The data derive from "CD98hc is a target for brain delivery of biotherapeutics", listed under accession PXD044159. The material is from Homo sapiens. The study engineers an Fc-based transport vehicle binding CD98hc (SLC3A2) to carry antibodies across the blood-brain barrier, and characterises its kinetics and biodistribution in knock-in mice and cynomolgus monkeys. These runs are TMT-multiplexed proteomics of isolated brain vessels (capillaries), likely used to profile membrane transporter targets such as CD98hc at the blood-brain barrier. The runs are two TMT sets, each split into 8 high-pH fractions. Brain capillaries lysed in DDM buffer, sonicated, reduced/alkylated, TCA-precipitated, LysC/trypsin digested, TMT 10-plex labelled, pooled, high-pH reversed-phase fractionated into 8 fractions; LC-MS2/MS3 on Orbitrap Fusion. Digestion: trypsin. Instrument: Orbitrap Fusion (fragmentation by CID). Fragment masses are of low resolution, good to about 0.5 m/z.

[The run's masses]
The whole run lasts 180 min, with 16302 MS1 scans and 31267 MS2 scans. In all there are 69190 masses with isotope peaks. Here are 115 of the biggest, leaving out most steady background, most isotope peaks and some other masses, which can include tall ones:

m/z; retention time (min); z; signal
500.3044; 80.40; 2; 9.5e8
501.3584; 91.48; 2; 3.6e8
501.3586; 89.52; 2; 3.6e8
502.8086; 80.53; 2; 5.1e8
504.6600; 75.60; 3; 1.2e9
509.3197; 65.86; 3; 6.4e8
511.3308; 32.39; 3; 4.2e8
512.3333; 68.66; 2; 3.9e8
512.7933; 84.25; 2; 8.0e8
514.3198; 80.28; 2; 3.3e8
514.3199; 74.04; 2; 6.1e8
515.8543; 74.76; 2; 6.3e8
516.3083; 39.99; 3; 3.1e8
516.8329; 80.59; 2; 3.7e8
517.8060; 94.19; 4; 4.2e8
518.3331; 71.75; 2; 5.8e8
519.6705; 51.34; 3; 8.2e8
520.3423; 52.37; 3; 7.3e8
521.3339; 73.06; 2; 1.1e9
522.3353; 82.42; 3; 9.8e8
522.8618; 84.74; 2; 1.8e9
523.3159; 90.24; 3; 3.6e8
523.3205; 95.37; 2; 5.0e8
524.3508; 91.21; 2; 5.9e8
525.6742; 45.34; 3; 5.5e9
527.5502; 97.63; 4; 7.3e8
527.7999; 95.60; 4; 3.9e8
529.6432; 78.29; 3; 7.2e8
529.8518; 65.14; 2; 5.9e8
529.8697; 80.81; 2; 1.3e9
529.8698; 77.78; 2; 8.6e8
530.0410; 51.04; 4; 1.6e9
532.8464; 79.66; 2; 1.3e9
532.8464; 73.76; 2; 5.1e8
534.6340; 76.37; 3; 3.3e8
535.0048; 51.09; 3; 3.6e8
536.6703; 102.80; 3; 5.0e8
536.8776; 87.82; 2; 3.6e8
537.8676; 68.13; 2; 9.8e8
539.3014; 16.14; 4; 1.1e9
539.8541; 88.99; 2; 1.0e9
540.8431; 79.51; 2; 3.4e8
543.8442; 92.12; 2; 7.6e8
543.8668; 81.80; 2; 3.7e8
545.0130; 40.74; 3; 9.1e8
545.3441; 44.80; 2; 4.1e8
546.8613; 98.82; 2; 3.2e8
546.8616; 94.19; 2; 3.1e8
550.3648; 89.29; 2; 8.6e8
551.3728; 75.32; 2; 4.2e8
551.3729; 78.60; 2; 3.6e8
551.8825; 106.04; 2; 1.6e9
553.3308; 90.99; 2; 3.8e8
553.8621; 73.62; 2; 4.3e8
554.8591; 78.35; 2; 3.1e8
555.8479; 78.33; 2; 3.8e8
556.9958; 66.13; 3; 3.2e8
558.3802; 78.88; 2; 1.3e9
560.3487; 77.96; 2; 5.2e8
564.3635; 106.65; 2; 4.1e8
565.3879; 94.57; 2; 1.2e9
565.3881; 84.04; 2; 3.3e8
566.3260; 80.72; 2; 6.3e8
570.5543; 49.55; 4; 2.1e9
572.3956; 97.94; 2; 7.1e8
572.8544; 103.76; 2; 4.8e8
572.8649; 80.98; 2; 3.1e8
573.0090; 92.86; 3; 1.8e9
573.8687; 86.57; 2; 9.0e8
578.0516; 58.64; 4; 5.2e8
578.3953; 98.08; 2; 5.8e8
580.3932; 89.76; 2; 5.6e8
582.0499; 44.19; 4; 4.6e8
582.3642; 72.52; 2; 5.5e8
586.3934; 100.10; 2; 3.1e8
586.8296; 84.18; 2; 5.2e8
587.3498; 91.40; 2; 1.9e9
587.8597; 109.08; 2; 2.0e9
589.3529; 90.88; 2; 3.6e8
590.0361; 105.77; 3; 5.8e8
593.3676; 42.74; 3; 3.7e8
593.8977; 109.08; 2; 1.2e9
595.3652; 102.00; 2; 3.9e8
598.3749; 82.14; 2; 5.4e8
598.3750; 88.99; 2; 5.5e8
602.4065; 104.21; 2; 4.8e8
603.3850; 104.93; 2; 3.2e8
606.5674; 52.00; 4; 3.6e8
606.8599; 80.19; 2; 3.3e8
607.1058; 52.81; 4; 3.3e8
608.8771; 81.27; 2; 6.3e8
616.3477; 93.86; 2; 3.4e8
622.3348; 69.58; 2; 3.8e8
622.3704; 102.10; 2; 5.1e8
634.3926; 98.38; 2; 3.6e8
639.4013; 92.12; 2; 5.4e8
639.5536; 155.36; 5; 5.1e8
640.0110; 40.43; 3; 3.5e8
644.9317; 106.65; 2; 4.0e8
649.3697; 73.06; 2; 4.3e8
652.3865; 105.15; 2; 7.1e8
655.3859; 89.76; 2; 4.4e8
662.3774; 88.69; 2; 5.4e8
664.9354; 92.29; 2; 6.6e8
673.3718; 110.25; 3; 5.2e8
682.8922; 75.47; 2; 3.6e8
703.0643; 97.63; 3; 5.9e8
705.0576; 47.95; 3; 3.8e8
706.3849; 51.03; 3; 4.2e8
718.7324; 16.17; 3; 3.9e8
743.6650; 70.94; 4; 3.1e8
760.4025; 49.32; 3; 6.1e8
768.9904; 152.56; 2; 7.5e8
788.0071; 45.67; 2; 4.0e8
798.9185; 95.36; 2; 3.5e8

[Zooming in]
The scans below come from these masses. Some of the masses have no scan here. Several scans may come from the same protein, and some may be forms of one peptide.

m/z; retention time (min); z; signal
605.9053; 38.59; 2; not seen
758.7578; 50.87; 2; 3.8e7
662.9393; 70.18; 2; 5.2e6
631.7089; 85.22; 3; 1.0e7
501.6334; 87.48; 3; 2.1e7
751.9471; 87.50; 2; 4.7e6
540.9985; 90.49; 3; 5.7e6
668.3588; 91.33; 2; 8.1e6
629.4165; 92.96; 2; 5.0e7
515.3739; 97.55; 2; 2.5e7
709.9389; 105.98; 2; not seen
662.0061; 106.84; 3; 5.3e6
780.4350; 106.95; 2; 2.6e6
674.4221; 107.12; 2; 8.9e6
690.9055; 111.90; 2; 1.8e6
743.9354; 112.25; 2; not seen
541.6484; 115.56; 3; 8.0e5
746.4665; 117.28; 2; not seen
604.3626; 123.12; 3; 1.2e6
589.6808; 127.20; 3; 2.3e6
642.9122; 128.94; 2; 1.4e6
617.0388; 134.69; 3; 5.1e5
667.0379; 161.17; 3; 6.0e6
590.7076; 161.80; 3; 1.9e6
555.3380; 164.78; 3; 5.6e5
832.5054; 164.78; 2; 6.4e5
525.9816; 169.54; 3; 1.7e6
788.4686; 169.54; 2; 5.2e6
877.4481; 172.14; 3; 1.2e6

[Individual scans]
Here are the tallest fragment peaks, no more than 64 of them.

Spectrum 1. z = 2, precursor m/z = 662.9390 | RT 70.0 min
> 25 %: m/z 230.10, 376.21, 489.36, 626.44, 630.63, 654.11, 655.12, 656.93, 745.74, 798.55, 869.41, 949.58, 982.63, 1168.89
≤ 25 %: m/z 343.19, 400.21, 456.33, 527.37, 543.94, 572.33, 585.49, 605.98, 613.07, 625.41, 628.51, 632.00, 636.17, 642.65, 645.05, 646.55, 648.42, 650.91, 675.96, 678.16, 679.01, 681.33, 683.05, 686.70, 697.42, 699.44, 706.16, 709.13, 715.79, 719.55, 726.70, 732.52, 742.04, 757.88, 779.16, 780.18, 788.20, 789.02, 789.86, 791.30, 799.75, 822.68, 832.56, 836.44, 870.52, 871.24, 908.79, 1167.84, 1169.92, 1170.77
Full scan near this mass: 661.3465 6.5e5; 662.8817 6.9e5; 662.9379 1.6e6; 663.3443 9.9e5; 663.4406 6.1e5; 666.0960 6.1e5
Proposed sequence: [TMT6plex]-IIATAHIK[TMT6plex]
Chance of being right: 99%
Alternatives: none
From: Proton-coupled zinc antiporter SLC30A1 (SLC30A1, Q9Y6M5)
Annotation: 982.63 -> y(7); 654.11 -> precursor-H2O++; 376.21 -> y(1); 626.44 -> y(3); 869.41 -> y(6); 489.36 -> y(2); 949.58 -> b(7); 798.55 -> y(5); 836.44 -> b(6); 343.19 -> b(1); 699.44 -> b(5); 527.37 -> b(3); 870.52 -> y(6) isotope; 628.51 -> b(4); 697.42 -> y(4); 456.33 -> b(2); 681.33 -> b(5)-H2O

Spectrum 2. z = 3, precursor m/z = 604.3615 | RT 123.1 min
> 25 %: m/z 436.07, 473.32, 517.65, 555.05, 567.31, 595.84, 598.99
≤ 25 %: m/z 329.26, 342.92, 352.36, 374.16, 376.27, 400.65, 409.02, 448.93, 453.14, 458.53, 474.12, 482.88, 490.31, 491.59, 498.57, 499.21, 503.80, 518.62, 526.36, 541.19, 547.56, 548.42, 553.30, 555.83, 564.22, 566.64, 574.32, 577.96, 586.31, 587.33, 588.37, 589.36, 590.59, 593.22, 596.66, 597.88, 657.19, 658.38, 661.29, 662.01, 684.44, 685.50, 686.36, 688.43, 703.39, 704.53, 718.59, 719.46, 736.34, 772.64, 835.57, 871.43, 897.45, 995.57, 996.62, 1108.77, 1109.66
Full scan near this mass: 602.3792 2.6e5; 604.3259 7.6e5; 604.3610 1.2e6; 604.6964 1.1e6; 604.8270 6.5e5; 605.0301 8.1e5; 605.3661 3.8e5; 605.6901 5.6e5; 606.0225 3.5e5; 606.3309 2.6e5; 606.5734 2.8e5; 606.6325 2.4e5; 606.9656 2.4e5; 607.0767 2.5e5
Proposed sequence: GLQHLYALVLVNNK[TMT6plex]
Chance of being right: 60%
Alternatives: none
From: Biglycan (BGN, P21810), if the peptide is right
Annotation: 555.05 -> b(10)++; 595.84 -> b(11)-H2O++ or b(11)-NH3++; 436.07 -> b(4); 473.32 -> y(2)-NH3; 718.59 -> b(13)++; 376.27 -> y(1); 498.57 -> b(9)++; 587.33 -> y(3)-NH3; 685.50 -> y(4)-H2O; 684.44 -> a(6); 490.31 -> y(2); 409.02 -> y(5)++; 995.57 -> b(9); 688.43 -> y(10)++; 588.37 -> y(3)-NH3 isotope; 661.29 -> b(12)++; 703.39 -> y(4); 352.36 -> y(4)++; 448.93 -> b(8)++; 586.31 -> y(3)-H2O; 1108.77 -> b(10)

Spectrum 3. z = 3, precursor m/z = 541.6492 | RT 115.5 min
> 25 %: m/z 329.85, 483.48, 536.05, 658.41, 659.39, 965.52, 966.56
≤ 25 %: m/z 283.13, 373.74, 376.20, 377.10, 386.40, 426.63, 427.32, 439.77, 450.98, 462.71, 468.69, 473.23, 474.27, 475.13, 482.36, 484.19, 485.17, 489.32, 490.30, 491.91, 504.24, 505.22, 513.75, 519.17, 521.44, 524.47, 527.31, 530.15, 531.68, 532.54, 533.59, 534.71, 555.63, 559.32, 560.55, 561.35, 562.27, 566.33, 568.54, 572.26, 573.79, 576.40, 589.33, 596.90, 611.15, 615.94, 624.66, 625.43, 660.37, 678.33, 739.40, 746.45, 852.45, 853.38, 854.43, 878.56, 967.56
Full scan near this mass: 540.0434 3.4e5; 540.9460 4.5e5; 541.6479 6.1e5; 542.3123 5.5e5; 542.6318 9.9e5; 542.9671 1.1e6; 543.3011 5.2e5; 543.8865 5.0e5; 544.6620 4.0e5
Proposed sequence: [TMT6plex]-GMASYLLPGQK[TMT6plex]
Chance of being right: 99%
Alternatives: none
From: Constitutive coactivator of peroxisome proliferator-activated receptor gamma (FAM120B, Q96EK7)
Annotation: 329.85 -> y(4)++; 483.48 -> b(7)++; 658.41 -> y(4); 659.39 -> y(4) isotope; 965.52 -> b(7); 376.20 -> y(1); 852.45 -> b(6); 426.63 -> b(6)++; 624.66 -> b(10)++; 561.35 -> y(3); 386.40 -> y(5)++; 576.40 -> b(4); 524.47 -> y(7)++; 504.24 -> y(2); 489.32 -> b(3); 377.10 -> y(1) isotope; 739.40 -> b(5)

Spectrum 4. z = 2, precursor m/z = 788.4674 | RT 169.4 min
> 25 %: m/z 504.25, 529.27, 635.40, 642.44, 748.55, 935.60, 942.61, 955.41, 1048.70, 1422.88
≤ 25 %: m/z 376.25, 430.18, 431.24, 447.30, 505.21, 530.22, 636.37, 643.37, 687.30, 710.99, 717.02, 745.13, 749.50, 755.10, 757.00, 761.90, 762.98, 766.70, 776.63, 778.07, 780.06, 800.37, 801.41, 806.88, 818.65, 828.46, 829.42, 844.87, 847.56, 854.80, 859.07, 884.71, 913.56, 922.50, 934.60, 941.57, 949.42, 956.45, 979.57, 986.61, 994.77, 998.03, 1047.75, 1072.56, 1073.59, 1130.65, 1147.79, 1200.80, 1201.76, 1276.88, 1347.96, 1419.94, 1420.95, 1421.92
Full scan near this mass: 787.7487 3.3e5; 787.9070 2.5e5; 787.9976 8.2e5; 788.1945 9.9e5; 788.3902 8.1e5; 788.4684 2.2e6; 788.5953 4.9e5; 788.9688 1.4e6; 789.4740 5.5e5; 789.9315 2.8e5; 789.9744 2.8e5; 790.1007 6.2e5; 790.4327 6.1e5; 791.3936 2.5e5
Proposed sequence: [TMT6plex]-AEVLWLMGAK[TMT6plex]
Chance of being right: 99%
Alternatives: none
From: Pre-mRNA-processing factor 6 (PRPF6, O94906)
Annotation: 748.55 -> y(5); 635.40 -> y(4); 642.44 -> b(4); 504.25 -> y(3); 529.27 -> b(3); 430.18 -> b(2); 749.50 -> y(5) isotope; 934.60 -> y(6); 941.57 -> b(6); 376.25 -> y(1); 636.37 -> y(4) isotope; 1047.75 -> y(7); 828.46 -> b(5); 505.21 -> y(3) isotope; 530.22 -> b(3) isotope; 1072.56 -> b(7); 1200.80 -> b(9); 431.24 -> b(2) isotope; 447.30 -> y(2)

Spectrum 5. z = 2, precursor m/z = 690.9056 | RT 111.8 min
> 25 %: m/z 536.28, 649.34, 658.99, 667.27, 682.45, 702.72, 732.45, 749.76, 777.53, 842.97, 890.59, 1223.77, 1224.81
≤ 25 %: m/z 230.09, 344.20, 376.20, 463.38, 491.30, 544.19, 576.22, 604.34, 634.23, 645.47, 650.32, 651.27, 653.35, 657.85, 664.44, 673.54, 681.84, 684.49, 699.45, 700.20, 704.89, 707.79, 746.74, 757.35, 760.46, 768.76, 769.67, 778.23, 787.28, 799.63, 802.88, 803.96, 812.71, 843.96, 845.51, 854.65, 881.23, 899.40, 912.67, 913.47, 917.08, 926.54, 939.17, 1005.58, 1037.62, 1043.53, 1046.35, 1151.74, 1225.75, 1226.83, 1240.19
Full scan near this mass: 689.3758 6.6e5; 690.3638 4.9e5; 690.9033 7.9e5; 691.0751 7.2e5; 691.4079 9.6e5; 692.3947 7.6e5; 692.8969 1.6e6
Proposed sequence: [TMT6plex]-NFLQIC[Carbamidomethyl]K[TMT6plex]
Chance of being right: 99%
Alternatives: none
From: MOB kinase activator 3B (MOB3B, Q86TA1)
Annotation: 732.45 -> b(4); 536.28 -> y(2); 777.53 -> y(4); 890.59 -> y(5); 649.34 -> y(3); 491.30 -> b(2); 1037.62 -> y(6); 604.34 -> b(3); 845.51 -> b(5); 376.20 -> y(1); 1005.58 -> b(6); 344.20 -> b(1); 463.38 -> a(2); 650.32 -> y(3) isotope; 681.84 -> precursor-H2O++; 760.46 -> y(4)-NH3

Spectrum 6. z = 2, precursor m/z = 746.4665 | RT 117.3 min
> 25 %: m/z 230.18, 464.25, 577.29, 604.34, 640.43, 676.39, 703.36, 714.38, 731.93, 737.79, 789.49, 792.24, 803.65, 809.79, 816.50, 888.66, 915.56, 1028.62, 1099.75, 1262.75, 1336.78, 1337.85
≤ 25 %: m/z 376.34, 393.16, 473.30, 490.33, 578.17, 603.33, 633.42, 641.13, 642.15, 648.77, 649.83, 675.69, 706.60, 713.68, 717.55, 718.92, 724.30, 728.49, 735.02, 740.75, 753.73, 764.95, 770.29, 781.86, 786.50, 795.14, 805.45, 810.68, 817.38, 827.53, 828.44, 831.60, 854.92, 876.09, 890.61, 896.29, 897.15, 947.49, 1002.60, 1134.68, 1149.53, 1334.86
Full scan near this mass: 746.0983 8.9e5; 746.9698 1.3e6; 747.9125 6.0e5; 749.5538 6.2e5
Proposed sequence: [TMT6plex]-YALVLVNNK[TMT6plex]
Chance of being right: 99%
Alternatives: none
From: Biglycan (BGN, P21810)
Annotation: 676.39 -> b(4); 737.79 -> precursor-H2O++; 816.50 -> y(5); 604.34 -> y(3); 789.49 -> b(5); 915.56 -> y(6); 577.29 -> b(3); 703.36 -> y(4); 464.25 -> b(2); 888.66 -> b(6); 1099.75 -> y(8); 1028.62 -> y(7); 393.16 -> b(1); 490.33 -> y(2); 376.34 -> y(1); 817.38 -> y(5) isotope; 473.30 -> y(2)-NH3; 578.17 -> b(3) isotope; 1002.60 -> b(7)

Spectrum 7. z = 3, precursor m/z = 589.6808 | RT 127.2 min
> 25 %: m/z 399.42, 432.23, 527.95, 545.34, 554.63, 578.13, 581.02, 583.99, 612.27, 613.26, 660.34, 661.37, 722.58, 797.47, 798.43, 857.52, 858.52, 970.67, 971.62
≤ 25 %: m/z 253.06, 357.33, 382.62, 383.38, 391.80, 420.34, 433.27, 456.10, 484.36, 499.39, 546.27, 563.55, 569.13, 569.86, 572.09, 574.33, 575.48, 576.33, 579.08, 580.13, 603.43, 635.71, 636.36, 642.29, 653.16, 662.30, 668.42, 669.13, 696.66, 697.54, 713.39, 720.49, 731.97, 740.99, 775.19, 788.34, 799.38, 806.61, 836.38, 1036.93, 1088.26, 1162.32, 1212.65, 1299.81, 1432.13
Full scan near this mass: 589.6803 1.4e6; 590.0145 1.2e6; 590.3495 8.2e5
Proposed sequence: [TMT6plex]-VLGITSGIHDLGSLR
Chance of being right: 99%
Alternatives: none
From: Sodium- and chloride-dependent betaine transporter (SLC6A12, P48065)
Annotation: 399.42 -> y(7)++; 583.99 -> precursor-H2O+++; 554.63 -> b(9)++; 660.34 -> y(6); 797.47 -> y(7); 545.34 -> y(5); 970.67 -> b(8); 798.43 -> y(7) isotope; 857.52 -> b(7); 432.23 -> y(4); 527.95 -> y(10)++; 546.27 -> y(5) isotope; 420.34 -> b(7)-H2O++; 499.39 -> b(3); 456.10 -> y(8)++; 713.39 -> b(5); 668.42 -> b(11)++; 484.36 -> y(9)++

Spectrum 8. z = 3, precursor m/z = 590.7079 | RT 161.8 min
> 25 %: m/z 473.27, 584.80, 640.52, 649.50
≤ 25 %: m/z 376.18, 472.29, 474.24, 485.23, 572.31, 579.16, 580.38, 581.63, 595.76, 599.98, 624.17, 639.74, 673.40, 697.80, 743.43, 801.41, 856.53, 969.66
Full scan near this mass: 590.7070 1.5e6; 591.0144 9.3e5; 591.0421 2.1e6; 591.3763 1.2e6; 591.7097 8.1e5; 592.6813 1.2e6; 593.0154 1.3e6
Proposed sequence: [TMT6plex]-ESALILLQTVPK[TMT6plex]
Chance of being right: 99%
Alternatives: none
From: Proton-coupled zinc antiporter SLC30A1 (SLC30A1, Q9Y6M5)
Annotation: 640.52 -> b(10)-H2O++; 649.50 -> b(10)++; 473.27 -> y(2); 584.80 -> precursor-H2O+++; 599.98 -> b(9)++; 572.31 -> y(3); 474.24 -> y(2) isotope; 673.40 -> y(4); 485.23 -> b(7)++; 856.53 -> b(6); 969.66 -> b(7); 376.18 -> y(1); 743.43 -> b(5); 801.41 -> y(5)

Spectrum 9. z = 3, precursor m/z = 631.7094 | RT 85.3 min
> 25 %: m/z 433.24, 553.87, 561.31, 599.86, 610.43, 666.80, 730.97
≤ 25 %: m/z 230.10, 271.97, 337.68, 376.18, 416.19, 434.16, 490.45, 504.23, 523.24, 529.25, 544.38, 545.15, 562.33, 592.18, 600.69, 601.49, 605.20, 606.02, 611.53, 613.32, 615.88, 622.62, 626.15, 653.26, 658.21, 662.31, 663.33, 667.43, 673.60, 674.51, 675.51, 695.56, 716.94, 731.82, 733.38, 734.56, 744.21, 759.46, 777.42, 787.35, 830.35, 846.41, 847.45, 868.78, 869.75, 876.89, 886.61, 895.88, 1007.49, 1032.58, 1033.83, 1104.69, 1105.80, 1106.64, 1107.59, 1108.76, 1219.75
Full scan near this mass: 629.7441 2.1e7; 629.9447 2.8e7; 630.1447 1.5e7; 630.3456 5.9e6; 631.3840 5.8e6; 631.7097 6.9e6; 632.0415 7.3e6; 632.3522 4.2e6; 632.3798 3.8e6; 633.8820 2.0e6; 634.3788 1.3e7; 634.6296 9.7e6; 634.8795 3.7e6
Proposed sequence: [TMT6plex]-RAYQC[Carbamidomethyl]VVLLQGK[TMT6plex]
Chance of being right: 99%
Alternatives: none
From: Arginine--tRNA ligase, cytoplasmic (RARS1, P54136)
Annotation: 610.43 -> b(8)++; 433.24 -> y(2); 666.80 -> b(9)++; 730.97 -> b(10)++; 553.87 -> b(7)++; 561.31 -> y(3); 674.51 -> y(4); 504.23 -> b(6)++; 787.35 -> y(5); 416.19 -> y(2)-NH3; 434.16 -> y(2) isotope; 759.46 -> b(11)++; 376.18 -> y(1); 1106.64 -> b(7); 1219.75 -> b(8); 562.33 -> y(3) isotope; 1007.49 -> b(6); 886.61 -> y(6)

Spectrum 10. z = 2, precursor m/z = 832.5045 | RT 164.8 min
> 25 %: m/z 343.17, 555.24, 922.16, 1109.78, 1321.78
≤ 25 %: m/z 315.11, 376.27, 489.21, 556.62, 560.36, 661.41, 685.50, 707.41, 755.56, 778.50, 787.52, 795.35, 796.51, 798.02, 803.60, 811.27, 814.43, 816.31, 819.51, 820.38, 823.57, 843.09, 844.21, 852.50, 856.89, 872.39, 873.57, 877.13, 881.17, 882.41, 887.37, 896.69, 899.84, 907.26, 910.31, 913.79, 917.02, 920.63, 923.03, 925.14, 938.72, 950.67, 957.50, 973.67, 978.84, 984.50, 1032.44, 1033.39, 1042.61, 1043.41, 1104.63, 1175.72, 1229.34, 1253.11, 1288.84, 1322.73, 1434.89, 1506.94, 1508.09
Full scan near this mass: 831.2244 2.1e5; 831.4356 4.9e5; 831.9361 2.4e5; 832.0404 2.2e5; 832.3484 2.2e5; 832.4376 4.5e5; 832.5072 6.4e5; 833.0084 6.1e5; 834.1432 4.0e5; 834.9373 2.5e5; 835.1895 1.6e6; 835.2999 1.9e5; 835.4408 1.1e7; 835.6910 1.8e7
Proposed sequence: [TMT6plex]-LPDTTSIFALK[TMT6plex]
Chance of being right: 99%
Alternatives: none
From: Cyclin-dependent kinase 16 (CDK16, Q00536)
Annotation: 1321.78 -> y(10); 1109.78 -> y(8); 555.24 -> b(3); 343.17 -> b(1); 823.57 -> precursor-H2O++; 707.41 -> y(4); 820.38 -> y(5); 957.50 -> b(7); 376.27 -> y(1); 1104.63 -> b(8); 1175.72 -> b(9); 315.11 -> a(1); 803.60 -> y(5)-NH3; 560.36 -> y(3); 1288.84 -> b(10); 661.41 -> y(10)++; 1322.73 -> y(10) isotope; 489.21 -> y(2)

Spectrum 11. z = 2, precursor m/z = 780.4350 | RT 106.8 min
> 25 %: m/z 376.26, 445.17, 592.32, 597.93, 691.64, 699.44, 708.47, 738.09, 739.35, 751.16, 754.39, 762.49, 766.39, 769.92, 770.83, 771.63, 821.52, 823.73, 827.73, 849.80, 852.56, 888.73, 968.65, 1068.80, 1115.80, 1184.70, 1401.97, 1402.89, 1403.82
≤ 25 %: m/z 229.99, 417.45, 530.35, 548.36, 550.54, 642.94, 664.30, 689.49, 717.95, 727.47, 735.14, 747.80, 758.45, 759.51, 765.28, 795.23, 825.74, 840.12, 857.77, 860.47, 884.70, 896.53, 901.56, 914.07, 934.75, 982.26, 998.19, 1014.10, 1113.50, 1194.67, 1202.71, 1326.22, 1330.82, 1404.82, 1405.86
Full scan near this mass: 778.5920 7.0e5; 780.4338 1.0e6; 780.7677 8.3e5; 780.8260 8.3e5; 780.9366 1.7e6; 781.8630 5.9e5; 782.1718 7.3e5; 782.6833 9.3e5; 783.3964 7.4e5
Proposed sequence: [TMT6plex]-SQFFIC[Carbamidomethyl]TAK[TMT6plex]
Chance of being right: 99%
Alternatives: none
From: Peptidyl-prolyl cis-trans isomerase A (PPIA, P62937) (or a close relative)
Annotation: 708.47 -> y(4); 771.63 -> precursor-H2O++; 821.52 -> y(5); 739.35 -> b(4); 968.65 -> y(6); 592.32 -> b(3); 852.56 -> b(5); 1115.80 -> y(7); 376.26 -> y(1); 445.17 -> b(2); 1184.70 -> b(8); 1113.50 -> b(7); 548.36 -> y(3); 530.35 -> y(3)-H2O; 417.45 -> a(2)

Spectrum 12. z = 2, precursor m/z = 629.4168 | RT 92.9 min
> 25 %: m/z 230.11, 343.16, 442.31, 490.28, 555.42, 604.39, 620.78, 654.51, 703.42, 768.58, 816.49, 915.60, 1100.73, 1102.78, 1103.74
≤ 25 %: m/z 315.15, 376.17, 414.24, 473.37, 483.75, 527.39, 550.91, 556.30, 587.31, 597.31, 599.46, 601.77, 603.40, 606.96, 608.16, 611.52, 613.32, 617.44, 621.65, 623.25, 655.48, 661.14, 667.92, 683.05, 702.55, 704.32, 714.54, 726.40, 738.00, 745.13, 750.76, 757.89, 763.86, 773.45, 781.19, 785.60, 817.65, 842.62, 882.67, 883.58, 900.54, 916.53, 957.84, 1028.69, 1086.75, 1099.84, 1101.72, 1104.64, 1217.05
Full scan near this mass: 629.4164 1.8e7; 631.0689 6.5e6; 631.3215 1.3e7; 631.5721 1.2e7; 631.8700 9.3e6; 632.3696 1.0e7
Compared with scan 6, the neutral mass is about 234.10 Da lighter. Shared peaks include scan 6's y(1), y(2), y(3), y(4), y(5) and y(6). Shifted by that mass: scan 6's b(3) to 343.16 (b(1) here), b(4) to 442.31 (b(2) here), b(5) to 555.42 (b(3) here), b(6) to 654.51 (b(4) here), b(7) to 768.58 (b(5) here).
Proposed sequence: [TMT6plex]-LVLVNNK[TMT6plex]
Chance of being right: 99%
Alternatives: none
From: Biglycan (BGN, P21810)
Annotation: 620.78 -> precursor-H2O++; 816.49 -> y(5); 915.60 -> y(6); 555.42 -> b(3); 442.31 -> b(2); 604.39 -> y(3); 343.16 -> b(1); 703.42 -> y(4); 654.51 -> b(4); 768.58 -> b(5); 490.28 -> y(2); 376.17 -> y(1); 704.32 -> y(4) isotope; 315.15 -> a(1); 556.30 -> b(3) isotope; 882.67 -> b(6); 817.65 -> y(5) isotope; 414.24 -> a(2); 916.53 -> y(6) isotope; 587.31 -> y(3)-NH3; 473.37 -> y(2)-NH3; 655.48 -> b(4) isotope; 527.39 -> a(3)

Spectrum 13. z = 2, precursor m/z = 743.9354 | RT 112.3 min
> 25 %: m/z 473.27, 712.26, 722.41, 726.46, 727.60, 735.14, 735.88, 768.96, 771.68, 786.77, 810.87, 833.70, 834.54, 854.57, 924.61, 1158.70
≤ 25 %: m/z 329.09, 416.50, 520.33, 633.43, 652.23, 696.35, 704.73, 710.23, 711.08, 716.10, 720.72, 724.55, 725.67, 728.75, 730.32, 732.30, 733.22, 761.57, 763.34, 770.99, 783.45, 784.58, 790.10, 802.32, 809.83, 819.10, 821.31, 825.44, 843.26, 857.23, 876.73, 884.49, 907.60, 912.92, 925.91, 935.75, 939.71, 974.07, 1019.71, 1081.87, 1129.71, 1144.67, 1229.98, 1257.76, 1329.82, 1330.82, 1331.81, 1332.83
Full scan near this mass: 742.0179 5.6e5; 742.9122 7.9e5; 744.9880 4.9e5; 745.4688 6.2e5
Proposed sequence: [TMT6plex]-VSFYQLSGK[TMT6plex]
Chance of being right: 99%
Alternatives: none
From: Intraflagellar transport protein 122 homolog (IFT122, Q9HBG6)
Annotation: 735.14 -> precursor-H2O++; 1158.70 -> y(8); 726.46 -> b(4); 854.57 -> b(5); 924.61 -> y(6); 520.33 -> y(3); 633.43 -> y(4); 907.60 -> y(6)-NH3; 761.57 -> y(5)

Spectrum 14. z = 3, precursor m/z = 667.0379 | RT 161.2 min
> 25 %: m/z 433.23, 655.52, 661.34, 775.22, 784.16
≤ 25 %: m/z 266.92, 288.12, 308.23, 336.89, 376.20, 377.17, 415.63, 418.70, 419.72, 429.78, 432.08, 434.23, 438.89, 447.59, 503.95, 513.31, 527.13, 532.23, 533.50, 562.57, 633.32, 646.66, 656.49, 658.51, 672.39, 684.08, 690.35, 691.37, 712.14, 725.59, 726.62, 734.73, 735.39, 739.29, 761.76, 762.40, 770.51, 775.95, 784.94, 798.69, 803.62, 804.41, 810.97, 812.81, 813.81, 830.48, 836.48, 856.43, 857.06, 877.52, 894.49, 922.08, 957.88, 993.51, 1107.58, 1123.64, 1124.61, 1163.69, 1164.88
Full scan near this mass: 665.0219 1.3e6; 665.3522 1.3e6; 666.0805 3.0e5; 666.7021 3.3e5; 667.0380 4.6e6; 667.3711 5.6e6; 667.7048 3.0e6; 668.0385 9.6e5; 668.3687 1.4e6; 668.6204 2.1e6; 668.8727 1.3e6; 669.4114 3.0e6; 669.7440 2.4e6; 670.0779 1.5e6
Proposed sequence: [TMT6plex]-LEVFYNGAWGTVGK[TMT6plex]
Chance of being right: 90%
Alternatives: none
From: Scavenger receptor cysteine-rich type 1 protein M130 (CD163, Q86VB7)
Annotation: 775.22 -> b(12)-H2O++; 661.34 -> precursor-H2O+++; 784.16 -> b(12)++; 433.23 -> y(2); 655.52 -> b(9)++; 812.81 -> b(13)++; 734.73 -> b(11)++; 434.23 -> y(2) isotope; 690.35 -> y(5); 376.20 -> y(1); 684.08 -> b(10)++; 1123.64 -> b(8); 532.23 -> y(3); 691.37 -> y(5) isotope; 672.39 -> y(5)-H2O; 377.17 -> y(1) isotope; 438.89 -> y(6)++

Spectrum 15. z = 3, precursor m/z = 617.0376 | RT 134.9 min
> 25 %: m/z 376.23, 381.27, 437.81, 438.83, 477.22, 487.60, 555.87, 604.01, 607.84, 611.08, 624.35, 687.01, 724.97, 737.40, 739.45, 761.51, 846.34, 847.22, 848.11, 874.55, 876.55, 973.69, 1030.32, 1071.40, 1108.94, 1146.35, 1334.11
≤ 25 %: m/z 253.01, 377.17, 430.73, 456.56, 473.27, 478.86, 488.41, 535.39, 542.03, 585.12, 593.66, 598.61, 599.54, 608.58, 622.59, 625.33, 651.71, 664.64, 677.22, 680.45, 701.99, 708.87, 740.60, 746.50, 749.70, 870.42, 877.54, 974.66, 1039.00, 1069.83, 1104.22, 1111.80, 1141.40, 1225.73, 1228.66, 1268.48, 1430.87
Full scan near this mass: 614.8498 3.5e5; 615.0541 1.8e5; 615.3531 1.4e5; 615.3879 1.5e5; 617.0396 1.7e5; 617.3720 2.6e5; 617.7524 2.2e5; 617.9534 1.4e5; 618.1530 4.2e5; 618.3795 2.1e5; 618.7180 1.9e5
Proposed sequence: [TMT6plex]-PALLHLVHDFTK[TMT6plex]
Chance of being right: 99%
Alternatives: none
From: Solute carrier family 12 member 2 (SLC12A2, P55011)
Annotation: 611.08 -> precursor-H2O+++; 739.45 -> y(4); 624.35 -> y(3); 438.83 -> y(5)++; 381.27 -> b(5)++; 437.81 -> b(6)++; 555.87 -> b(8)++; 973.69 -> b(7); 876.55 -> y(5); 376.23 -> y(1); 487.60 -> b(7)++; 477.22 -> y(2); 874.55 -> b(6); 687.01 -> b(10)++; 737.40 -> b(11)++; 761.51 -> b(5); 740.60 -> y(4) isotope; 877.54 -> y(5) isotope; 974.66 -> b(7) isotope; 1225.73 -> b(9) or y(8); 625.33 -> y(3) isotope; 377.17 -> y(1) isotope

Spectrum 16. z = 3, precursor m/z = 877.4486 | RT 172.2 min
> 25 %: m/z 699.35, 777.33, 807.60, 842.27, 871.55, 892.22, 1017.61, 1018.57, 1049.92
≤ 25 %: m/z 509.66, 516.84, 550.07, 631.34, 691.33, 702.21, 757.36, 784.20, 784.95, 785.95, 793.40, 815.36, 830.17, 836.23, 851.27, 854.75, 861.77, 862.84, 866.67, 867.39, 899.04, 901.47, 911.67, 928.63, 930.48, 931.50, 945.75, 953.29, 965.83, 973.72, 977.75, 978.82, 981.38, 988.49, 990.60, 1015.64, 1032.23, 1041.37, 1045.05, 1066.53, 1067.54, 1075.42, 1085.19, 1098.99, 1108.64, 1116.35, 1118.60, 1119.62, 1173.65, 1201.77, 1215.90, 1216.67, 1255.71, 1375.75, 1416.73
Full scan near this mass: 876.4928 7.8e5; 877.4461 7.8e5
Proposed sequence: [TMT6plex]-AMQAALDSVVC[Carbamidomethyl]HTPLNNLGFSR
Chance of being right: 99%
Alternatives: none
From: Trafficking protein particle complex subunit 14 (TRAPPC14, Q8WVR3)
Annotation: 1017.61 -> y(9) or b(8); 871.55 -> precursor-H2O+++; 851.27 -> y(15)++; 1215.90 -> b(10); 631.34 -> b(4); 930.48 -> b(7); 691.33 -> y(19)+++; 1375.75 -> b(11); 1118.60 -> y(10); 1255.71 -> y(11)

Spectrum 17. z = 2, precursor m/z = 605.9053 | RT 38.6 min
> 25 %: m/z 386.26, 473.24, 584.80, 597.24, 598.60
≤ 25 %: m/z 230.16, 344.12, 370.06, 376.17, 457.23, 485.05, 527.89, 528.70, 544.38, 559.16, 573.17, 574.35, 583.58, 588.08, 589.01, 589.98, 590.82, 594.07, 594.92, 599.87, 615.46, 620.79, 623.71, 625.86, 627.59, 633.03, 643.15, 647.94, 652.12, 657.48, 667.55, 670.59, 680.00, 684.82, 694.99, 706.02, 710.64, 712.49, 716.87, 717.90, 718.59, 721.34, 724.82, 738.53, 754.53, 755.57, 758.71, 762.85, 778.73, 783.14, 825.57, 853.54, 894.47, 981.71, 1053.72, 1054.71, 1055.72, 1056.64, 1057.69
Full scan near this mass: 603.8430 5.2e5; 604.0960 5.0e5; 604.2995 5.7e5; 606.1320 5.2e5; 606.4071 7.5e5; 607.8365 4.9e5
Proposed sequence: [TMT6plex]-RAPLAPK[TMT6plex]
Chance of being right: 99%
Alternatives: none
From: Alpha-aminoadipic semialdehyde synthase, mitochondrial (AASS, Q9UDR5)
Annotation: 597.24 -> precursor-H2O++; 473.24 -> y(2); 386.26 -> b(1); 825.57 -> y(6); 754.53 -> y(5); 738.53 -> b(5); 544.38 -> y(3); 457.23 -> b(2); 667.55 -> b(4); 755.57 -> y(5) isotope; 376.17 -> y(1); 657.48 -> y(4)

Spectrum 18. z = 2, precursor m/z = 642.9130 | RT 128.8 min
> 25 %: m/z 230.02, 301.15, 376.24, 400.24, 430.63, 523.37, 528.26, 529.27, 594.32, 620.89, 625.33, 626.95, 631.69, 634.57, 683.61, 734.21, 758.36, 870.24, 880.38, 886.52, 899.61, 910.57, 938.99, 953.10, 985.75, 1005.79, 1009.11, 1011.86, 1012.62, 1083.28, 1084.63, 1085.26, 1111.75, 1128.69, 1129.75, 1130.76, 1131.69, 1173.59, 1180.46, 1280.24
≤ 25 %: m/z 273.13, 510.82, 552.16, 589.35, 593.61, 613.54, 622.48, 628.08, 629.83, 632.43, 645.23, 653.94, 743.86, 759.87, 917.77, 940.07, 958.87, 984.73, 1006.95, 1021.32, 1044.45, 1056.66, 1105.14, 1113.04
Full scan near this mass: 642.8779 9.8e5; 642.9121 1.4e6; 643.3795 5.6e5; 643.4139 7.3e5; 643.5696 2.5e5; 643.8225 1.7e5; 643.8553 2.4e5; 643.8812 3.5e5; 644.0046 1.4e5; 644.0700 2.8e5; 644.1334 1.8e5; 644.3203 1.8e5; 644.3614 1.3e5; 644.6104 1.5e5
Proposed sequence: [TMT6plex]-AVQLGSLLVR
Chance of being right: 90%
Alternatives: none
From: Constitutive coactivator of peroxisome proliferator-activated receptor gamma (FAM120B, Q96EK7)
Annotation: 528.26 -> b(3); 301.15 -> b(1); 1011.86 -> b(8); 400.24 -> b(2); 984.73 -> y(9); 613.54 -> a(4); 273.13 -> a(1)

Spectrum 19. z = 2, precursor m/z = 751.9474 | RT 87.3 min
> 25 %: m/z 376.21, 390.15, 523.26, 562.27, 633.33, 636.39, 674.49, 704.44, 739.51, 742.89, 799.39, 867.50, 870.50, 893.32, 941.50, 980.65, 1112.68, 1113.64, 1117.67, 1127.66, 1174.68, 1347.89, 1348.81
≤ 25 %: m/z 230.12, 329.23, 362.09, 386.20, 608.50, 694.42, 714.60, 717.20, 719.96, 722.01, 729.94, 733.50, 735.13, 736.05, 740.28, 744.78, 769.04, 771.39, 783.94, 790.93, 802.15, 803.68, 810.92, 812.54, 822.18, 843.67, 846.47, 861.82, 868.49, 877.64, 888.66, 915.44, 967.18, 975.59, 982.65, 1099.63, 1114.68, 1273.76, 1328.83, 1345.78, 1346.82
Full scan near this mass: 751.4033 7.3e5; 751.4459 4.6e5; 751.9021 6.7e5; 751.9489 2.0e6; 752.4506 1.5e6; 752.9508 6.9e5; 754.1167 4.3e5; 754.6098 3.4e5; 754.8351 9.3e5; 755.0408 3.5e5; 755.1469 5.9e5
Proposed sequence: [TMT6plex]-VGHLYAAWK[TMT6plex]
Chance of being right: 99%
Alternatives: none
From: Hyaluronan and proteoglycan link protein 2 (HAPLN2, Q9GZV7)
Annotation: 867.50 -> y(5); 980.65 -> y(6); 1174.68 -> y(8); 704.44 -> y(4); 742.89 -> precursor-H2O++; 633.33 -> y(3); 870.50 -> b(6); 636.39 -> b(4); 523.26 -> b(3); 799.39 -> b(5); 941.50 -> b(7); 562.27 -> y(2); 1117.67 -> y(7); 376.21 -> y(1); 1127.66 -> b(8); 329.23 -> b(1); 868.49 -> y(5) isotope; 1099.63 -> a(8) or y(7)-H2O; 386.20 -> b(2)

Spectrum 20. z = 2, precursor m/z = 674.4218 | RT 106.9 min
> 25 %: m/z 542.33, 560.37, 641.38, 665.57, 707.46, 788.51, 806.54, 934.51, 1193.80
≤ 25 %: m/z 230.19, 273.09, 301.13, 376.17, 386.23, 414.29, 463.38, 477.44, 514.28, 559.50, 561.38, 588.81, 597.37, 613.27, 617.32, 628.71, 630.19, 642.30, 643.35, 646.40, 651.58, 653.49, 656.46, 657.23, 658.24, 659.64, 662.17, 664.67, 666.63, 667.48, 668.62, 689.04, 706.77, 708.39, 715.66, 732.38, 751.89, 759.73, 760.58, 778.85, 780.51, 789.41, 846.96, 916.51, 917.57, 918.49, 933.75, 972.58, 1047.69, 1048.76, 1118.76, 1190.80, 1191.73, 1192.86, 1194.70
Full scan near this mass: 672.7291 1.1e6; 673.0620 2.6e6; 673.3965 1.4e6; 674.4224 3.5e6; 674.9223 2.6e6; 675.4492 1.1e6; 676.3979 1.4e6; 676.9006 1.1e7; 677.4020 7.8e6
Proposed sequence: [TMT6plex]-ALQVFPSK[TMT6plex]
Chance of being right: 99%
Alternatives: none
From: Pre-mRNA-processing factor 6 (PRPF6, O94906)
Annotation: 560.37 -> y(3); 707.46 -> y(4); 641.38 -> b(4); 788.51 -> b(5); 542.33 -> b(3); 665.57 -> precursor-H2O++; 806.54 -> y(5); 934.51 -> y(6); 414.29 -> b(2); 1047.69 -> y(7); 301.13 -> b(1); 376.17 -> y(1); 708.39 -> y(4) isotope; 642.30 -> b(4) isotope; 917.57 -> y(6)-NH3; 561.38 -> y(3) isotope; 789.41 -> b(5) isotope; 916.51 -> y(6)-H2O; 386.23 -> a(2); 972.58 -> b(7); 514.28 -> a(3); 463.38 -> y(2); 1048.76 -> y(7) isotope; 918.49 -> y(6)-NH3 isotope

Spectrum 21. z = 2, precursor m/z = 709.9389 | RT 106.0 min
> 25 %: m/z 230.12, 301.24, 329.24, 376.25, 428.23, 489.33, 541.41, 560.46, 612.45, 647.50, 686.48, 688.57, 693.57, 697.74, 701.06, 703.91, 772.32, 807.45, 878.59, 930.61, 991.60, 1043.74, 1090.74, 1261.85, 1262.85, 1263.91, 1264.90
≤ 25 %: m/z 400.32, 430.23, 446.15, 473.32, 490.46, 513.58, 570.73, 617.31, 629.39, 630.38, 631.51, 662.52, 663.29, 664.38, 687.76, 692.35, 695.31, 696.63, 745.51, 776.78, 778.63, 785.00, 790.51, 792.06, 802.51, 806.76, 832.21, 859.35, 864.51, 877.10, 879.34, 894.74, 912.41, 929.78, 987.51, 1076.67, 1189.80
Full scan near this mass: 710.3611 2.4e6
Proposed sequence: [TMT6plex]-VVLAC[Carbamidomethyl]SALK[TMT6plex]
Chance of being right: 90%
Alternatives: none
From: Probable gluconokinase (IDNK, Q5T6J7)
Annotation: 701.06 -> precursor-H2O++; 1090.74 -> y(8); 878.59 -> y(6); 991.60 -> y(7); 541.41 -> b(3); 329.24 -> b(1); 428.23 -> b(2); 376.25 -> y(1); 807.45 -> y(5); 612.45 -> b(4); 647.50 -> y(4); 489.33 -> y(2); 1043.74 -> b(8); 301.24 -> a(1); 772.32 -> b(5); 560.46 -> y(3); 930.61 -> b(7); 912.41 -> b(7)-H2O; 630.38 -> y(4)-NH3; 859.35 -> b(6); 513.58 -> a(3); 790.51 -> y(5)-NH3; 490.46 -> y(2) isotope; 629.39 -> y(4)-H2O; 400.32 -> a(2)

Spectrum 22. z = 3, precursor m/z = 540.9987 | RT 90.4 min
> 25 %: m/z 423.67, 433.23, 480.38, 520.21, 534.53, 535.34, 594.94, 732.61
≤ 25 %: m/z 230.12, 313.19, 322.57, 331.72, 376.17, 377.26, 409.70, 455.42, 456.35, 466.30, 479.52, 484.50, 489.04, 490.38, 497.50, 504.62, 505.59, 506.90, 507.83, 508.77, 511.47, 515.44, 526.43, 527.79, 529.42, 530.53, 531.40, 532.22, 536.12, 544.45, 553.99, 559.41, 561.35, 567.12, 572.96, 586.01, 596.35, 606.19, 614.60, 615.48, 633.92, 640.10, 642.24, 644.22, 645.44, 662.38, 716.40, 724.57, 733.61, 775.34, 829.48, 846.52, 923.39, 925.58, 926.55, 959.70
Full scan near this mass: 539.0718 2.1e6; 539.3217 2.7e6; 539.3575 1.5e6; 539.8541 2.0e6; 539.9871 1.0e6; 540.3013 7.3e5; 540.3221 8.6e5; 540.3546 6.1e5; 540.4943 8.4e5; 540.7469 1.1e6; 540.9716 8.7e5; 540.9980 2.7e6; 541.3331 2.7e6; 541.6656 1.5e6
Proposed sequence: [TMT6plex]-RFEALLQTGK[TMT6plex]
Chance of being right: 99%
Alternatives: none
From: Interleukin-1 receptor-associated kinase 4 (IRAK4, Q9NWZ3)
Annotation: 534.53 -> y(3); 480.38 -> y(7)++ or b(6)++; 433.23 -> y(2); 594.94 -> b(8)++; 423.67 -> b(5)++; 959.70 -> y(7) or b(6); 662.38 -> y(4) or b(3); 544.45 -> b(7)++; 586.01 -> b(8)-H2O++; 376.17 -> y(1); 846.52 -> b(5); 331.72 -> b(3)++ or y(4)++; 716.40 -> b(4)-NH3; 775.34 -> y(5); 515.44 -> b(2)-H2O

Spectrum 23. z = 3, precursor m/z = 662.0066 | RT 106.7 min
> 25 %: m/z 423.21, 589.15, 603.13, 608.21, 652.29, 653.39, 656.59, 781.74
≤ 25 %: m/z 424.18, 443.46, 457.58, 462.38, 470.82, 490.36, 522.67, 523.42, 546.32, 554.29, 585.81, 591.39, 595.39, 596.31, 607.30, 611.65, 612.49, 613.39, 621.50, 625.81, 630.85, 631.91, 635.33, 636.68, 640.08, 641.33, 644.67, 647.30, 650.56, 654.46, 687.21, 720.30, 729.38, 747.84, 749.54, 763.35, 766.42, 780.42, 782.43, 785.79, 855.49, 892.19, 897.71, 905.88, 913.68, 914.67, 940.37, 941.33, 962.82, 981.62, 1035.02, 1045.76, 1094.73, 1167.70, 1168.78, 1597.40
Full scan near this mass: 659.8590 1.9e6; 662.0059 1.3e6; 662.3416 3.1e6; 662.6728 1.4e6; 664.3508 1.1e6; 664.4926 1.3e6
Proposed sequence: [TMT6plex]-RIIPGFMC[Carbamidomethyl]QGGDFTR
Chance of being right: 99%
Alternatives: none
From: Peptidyl-prolyl cis-trans isomerase A (PPIA, P62937) (or a close relative)
Annotation: 781.74 -> b(12)++; 423.21 -> y(3); 603.13 -> b(8)++; 652.29 -> y(6); 612.49 -> b(3); 635.33 -> y(6)-NH3; 687.21 -> y(12)++ or b(10)-NH3++; 780.42 -> y(7); 457.58 -> b(6)++; 940.37 -> y(8); 424.18 -> y(3) isotope; 905.88 -> b(14)++; 595.39 -> y(5); 913.68 -> b(6); 749.54 -> b(5)-NH3; 470.82 -> y(8)++; 766.42 -> b(5)

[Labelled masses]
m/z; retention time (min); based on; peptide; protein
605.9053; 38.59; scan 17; [TMT6plex]-RAPLAPK[TMT6plex]; AASS
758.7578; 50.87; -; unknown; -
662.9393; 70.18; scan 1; [TMT6plex]-IIATAHIK[TMT6plex]; SLC30A1
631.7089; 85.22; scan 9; [TMT6plex]-RAYQC[Carbamidomethyl]VVLLQGK[TMT6plex]; RARS1
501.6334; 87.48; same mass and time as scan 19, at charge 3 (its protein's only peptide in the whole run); [TMT6plex]-VGHLYAAWK[TMT6plex]; HAPLN2 (rests on one peptide)
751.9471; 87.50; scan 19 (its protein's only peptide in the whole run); [TMT6plex]-VGHLYAAWK[TMT6plex]; HAPLN2 (rests on one peptide)
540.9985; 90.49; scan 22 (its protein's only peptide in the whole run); [TMT6plex]-RFEALLQTGK[TMT6plex]; IRAK4 (rests on one peptide)
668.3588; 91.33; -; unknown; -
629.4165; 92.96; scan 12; [TMT6plex]-LVLVNNK[TMT6plex]; BGN
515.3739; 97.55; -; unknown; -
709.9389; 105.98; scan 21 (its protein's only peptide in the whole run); [TMT6plex]-VVLAC[Carbamidomethyl]SALK[TMT6plex]; IDNK (rests on one peptide)
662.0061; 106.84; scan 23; [TMT6plex]-RIIPGFMC[Carbamidomethyl]QGGDFTR; PPIA (or a close relative)
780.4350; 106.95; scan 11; [TMT6plex]-SQFFIC[Carbamidomethyl]TAK[TMT6plex]; PPIA (or a close relative)
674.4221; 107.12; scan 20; [TMT6plex]-ALQVFPSK[TMT6plex]; PRPF6
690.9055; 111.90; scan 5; [TMT6plex]-NFLQIC[Carbamidomethyl]K[TMT6plex]; MOB3B
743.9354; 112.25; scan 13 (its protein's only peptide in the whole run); [TMT6plex]-VSFYQLSGK[TMT6plex]; IFT122 (rests on one peptide)
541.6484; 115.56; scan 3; [TMT6plex]-GMASYLLPGQK[TMT6plex]; FAM120B
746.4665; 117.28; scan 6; [TMT6plex]-YALVLVNNK[TMT6plex]; BGN
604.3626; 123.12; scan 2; GLQHLYALVLVNNK[TMT6plex] (uncertain); BGN, if the peptide is right
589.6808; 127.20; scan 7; [TMT6plex]-VLGITSGIHDLGSLR; SLC6A12
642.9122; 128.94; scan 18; [TMT6plex]-AVQLGSLLVR; FAM120B
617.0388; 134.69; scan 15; [TMT6plex]-PALLHLVHDFTK[TMT6plex]; SLC12A2
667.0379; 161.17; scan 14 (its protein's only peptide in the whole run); [TMT6plex]-LEVFYNGAWGTVGK[TMT6plex]; CD163 (rests on one peptide)
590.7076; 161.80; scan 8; [TMT6plex]-ESALILLQTVPK[TMT6plex]; SLC30A1
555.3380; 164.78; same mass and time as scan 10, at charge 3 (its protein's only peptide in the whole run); [TMT6plex]-LPDTTSIFALK[TMT6plex]; CDK16 (rests on one peptide)
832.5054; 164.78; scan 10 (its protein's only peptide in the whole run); [TMT6plex]-LPDTTSIFALK[TMT6plex]; CDK16 (rests on one peptide)
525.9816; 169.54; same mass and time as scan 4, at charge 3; [TMT6plex]-AEVLWLMGAK[TMT6plex]; PRPF6
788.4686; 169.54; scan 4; [TMT6plex]-AEVLWLMGAK[TMT6plex]; PRPF6
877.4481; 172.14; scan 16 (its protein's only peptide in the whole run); [TMT6plex]-AMQAALDSVVC[Carbamidomethyl]HTPLNNLGFSR; TRAPPC14 (rests on one peptide)

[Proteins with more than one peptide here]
- Scans 1 and 8: 2 peptides of Proton-coupled zinc antiporter SLC30A1 (SLC30A1, Q9Y6M5). These scans cover residues 338-349 and 382-389 of its 507 residues.
- Scans 3 and 18: 2 peptides of Constitutive coactivator of peroxisome proliferator-activated receptor gamma (FAM120B, Q96EK7). These scans cover residues 300-310 and 769-778 of its 910 residues.
- Scans 4 and 20: 2 peptides of Pre-mRNA-processing factor 6 (PRPF6, O94906). These scans cover residues 566-573 and 607-616 of its 941 residues.
- Scans 6 and 12: 2 peptides of Biglycan (BGN, P21810). These scans cover residues 117-125 of its 368 residues. Scan 2 may belong here too.
- Scans 11 and 23: 2 peptides of Peptidyl-prolyl cis-trans isomerase A (PPIA, P62937). These scans cover residues 55-69 and 110-118 of its 165 residues. Each could also come from a close relative.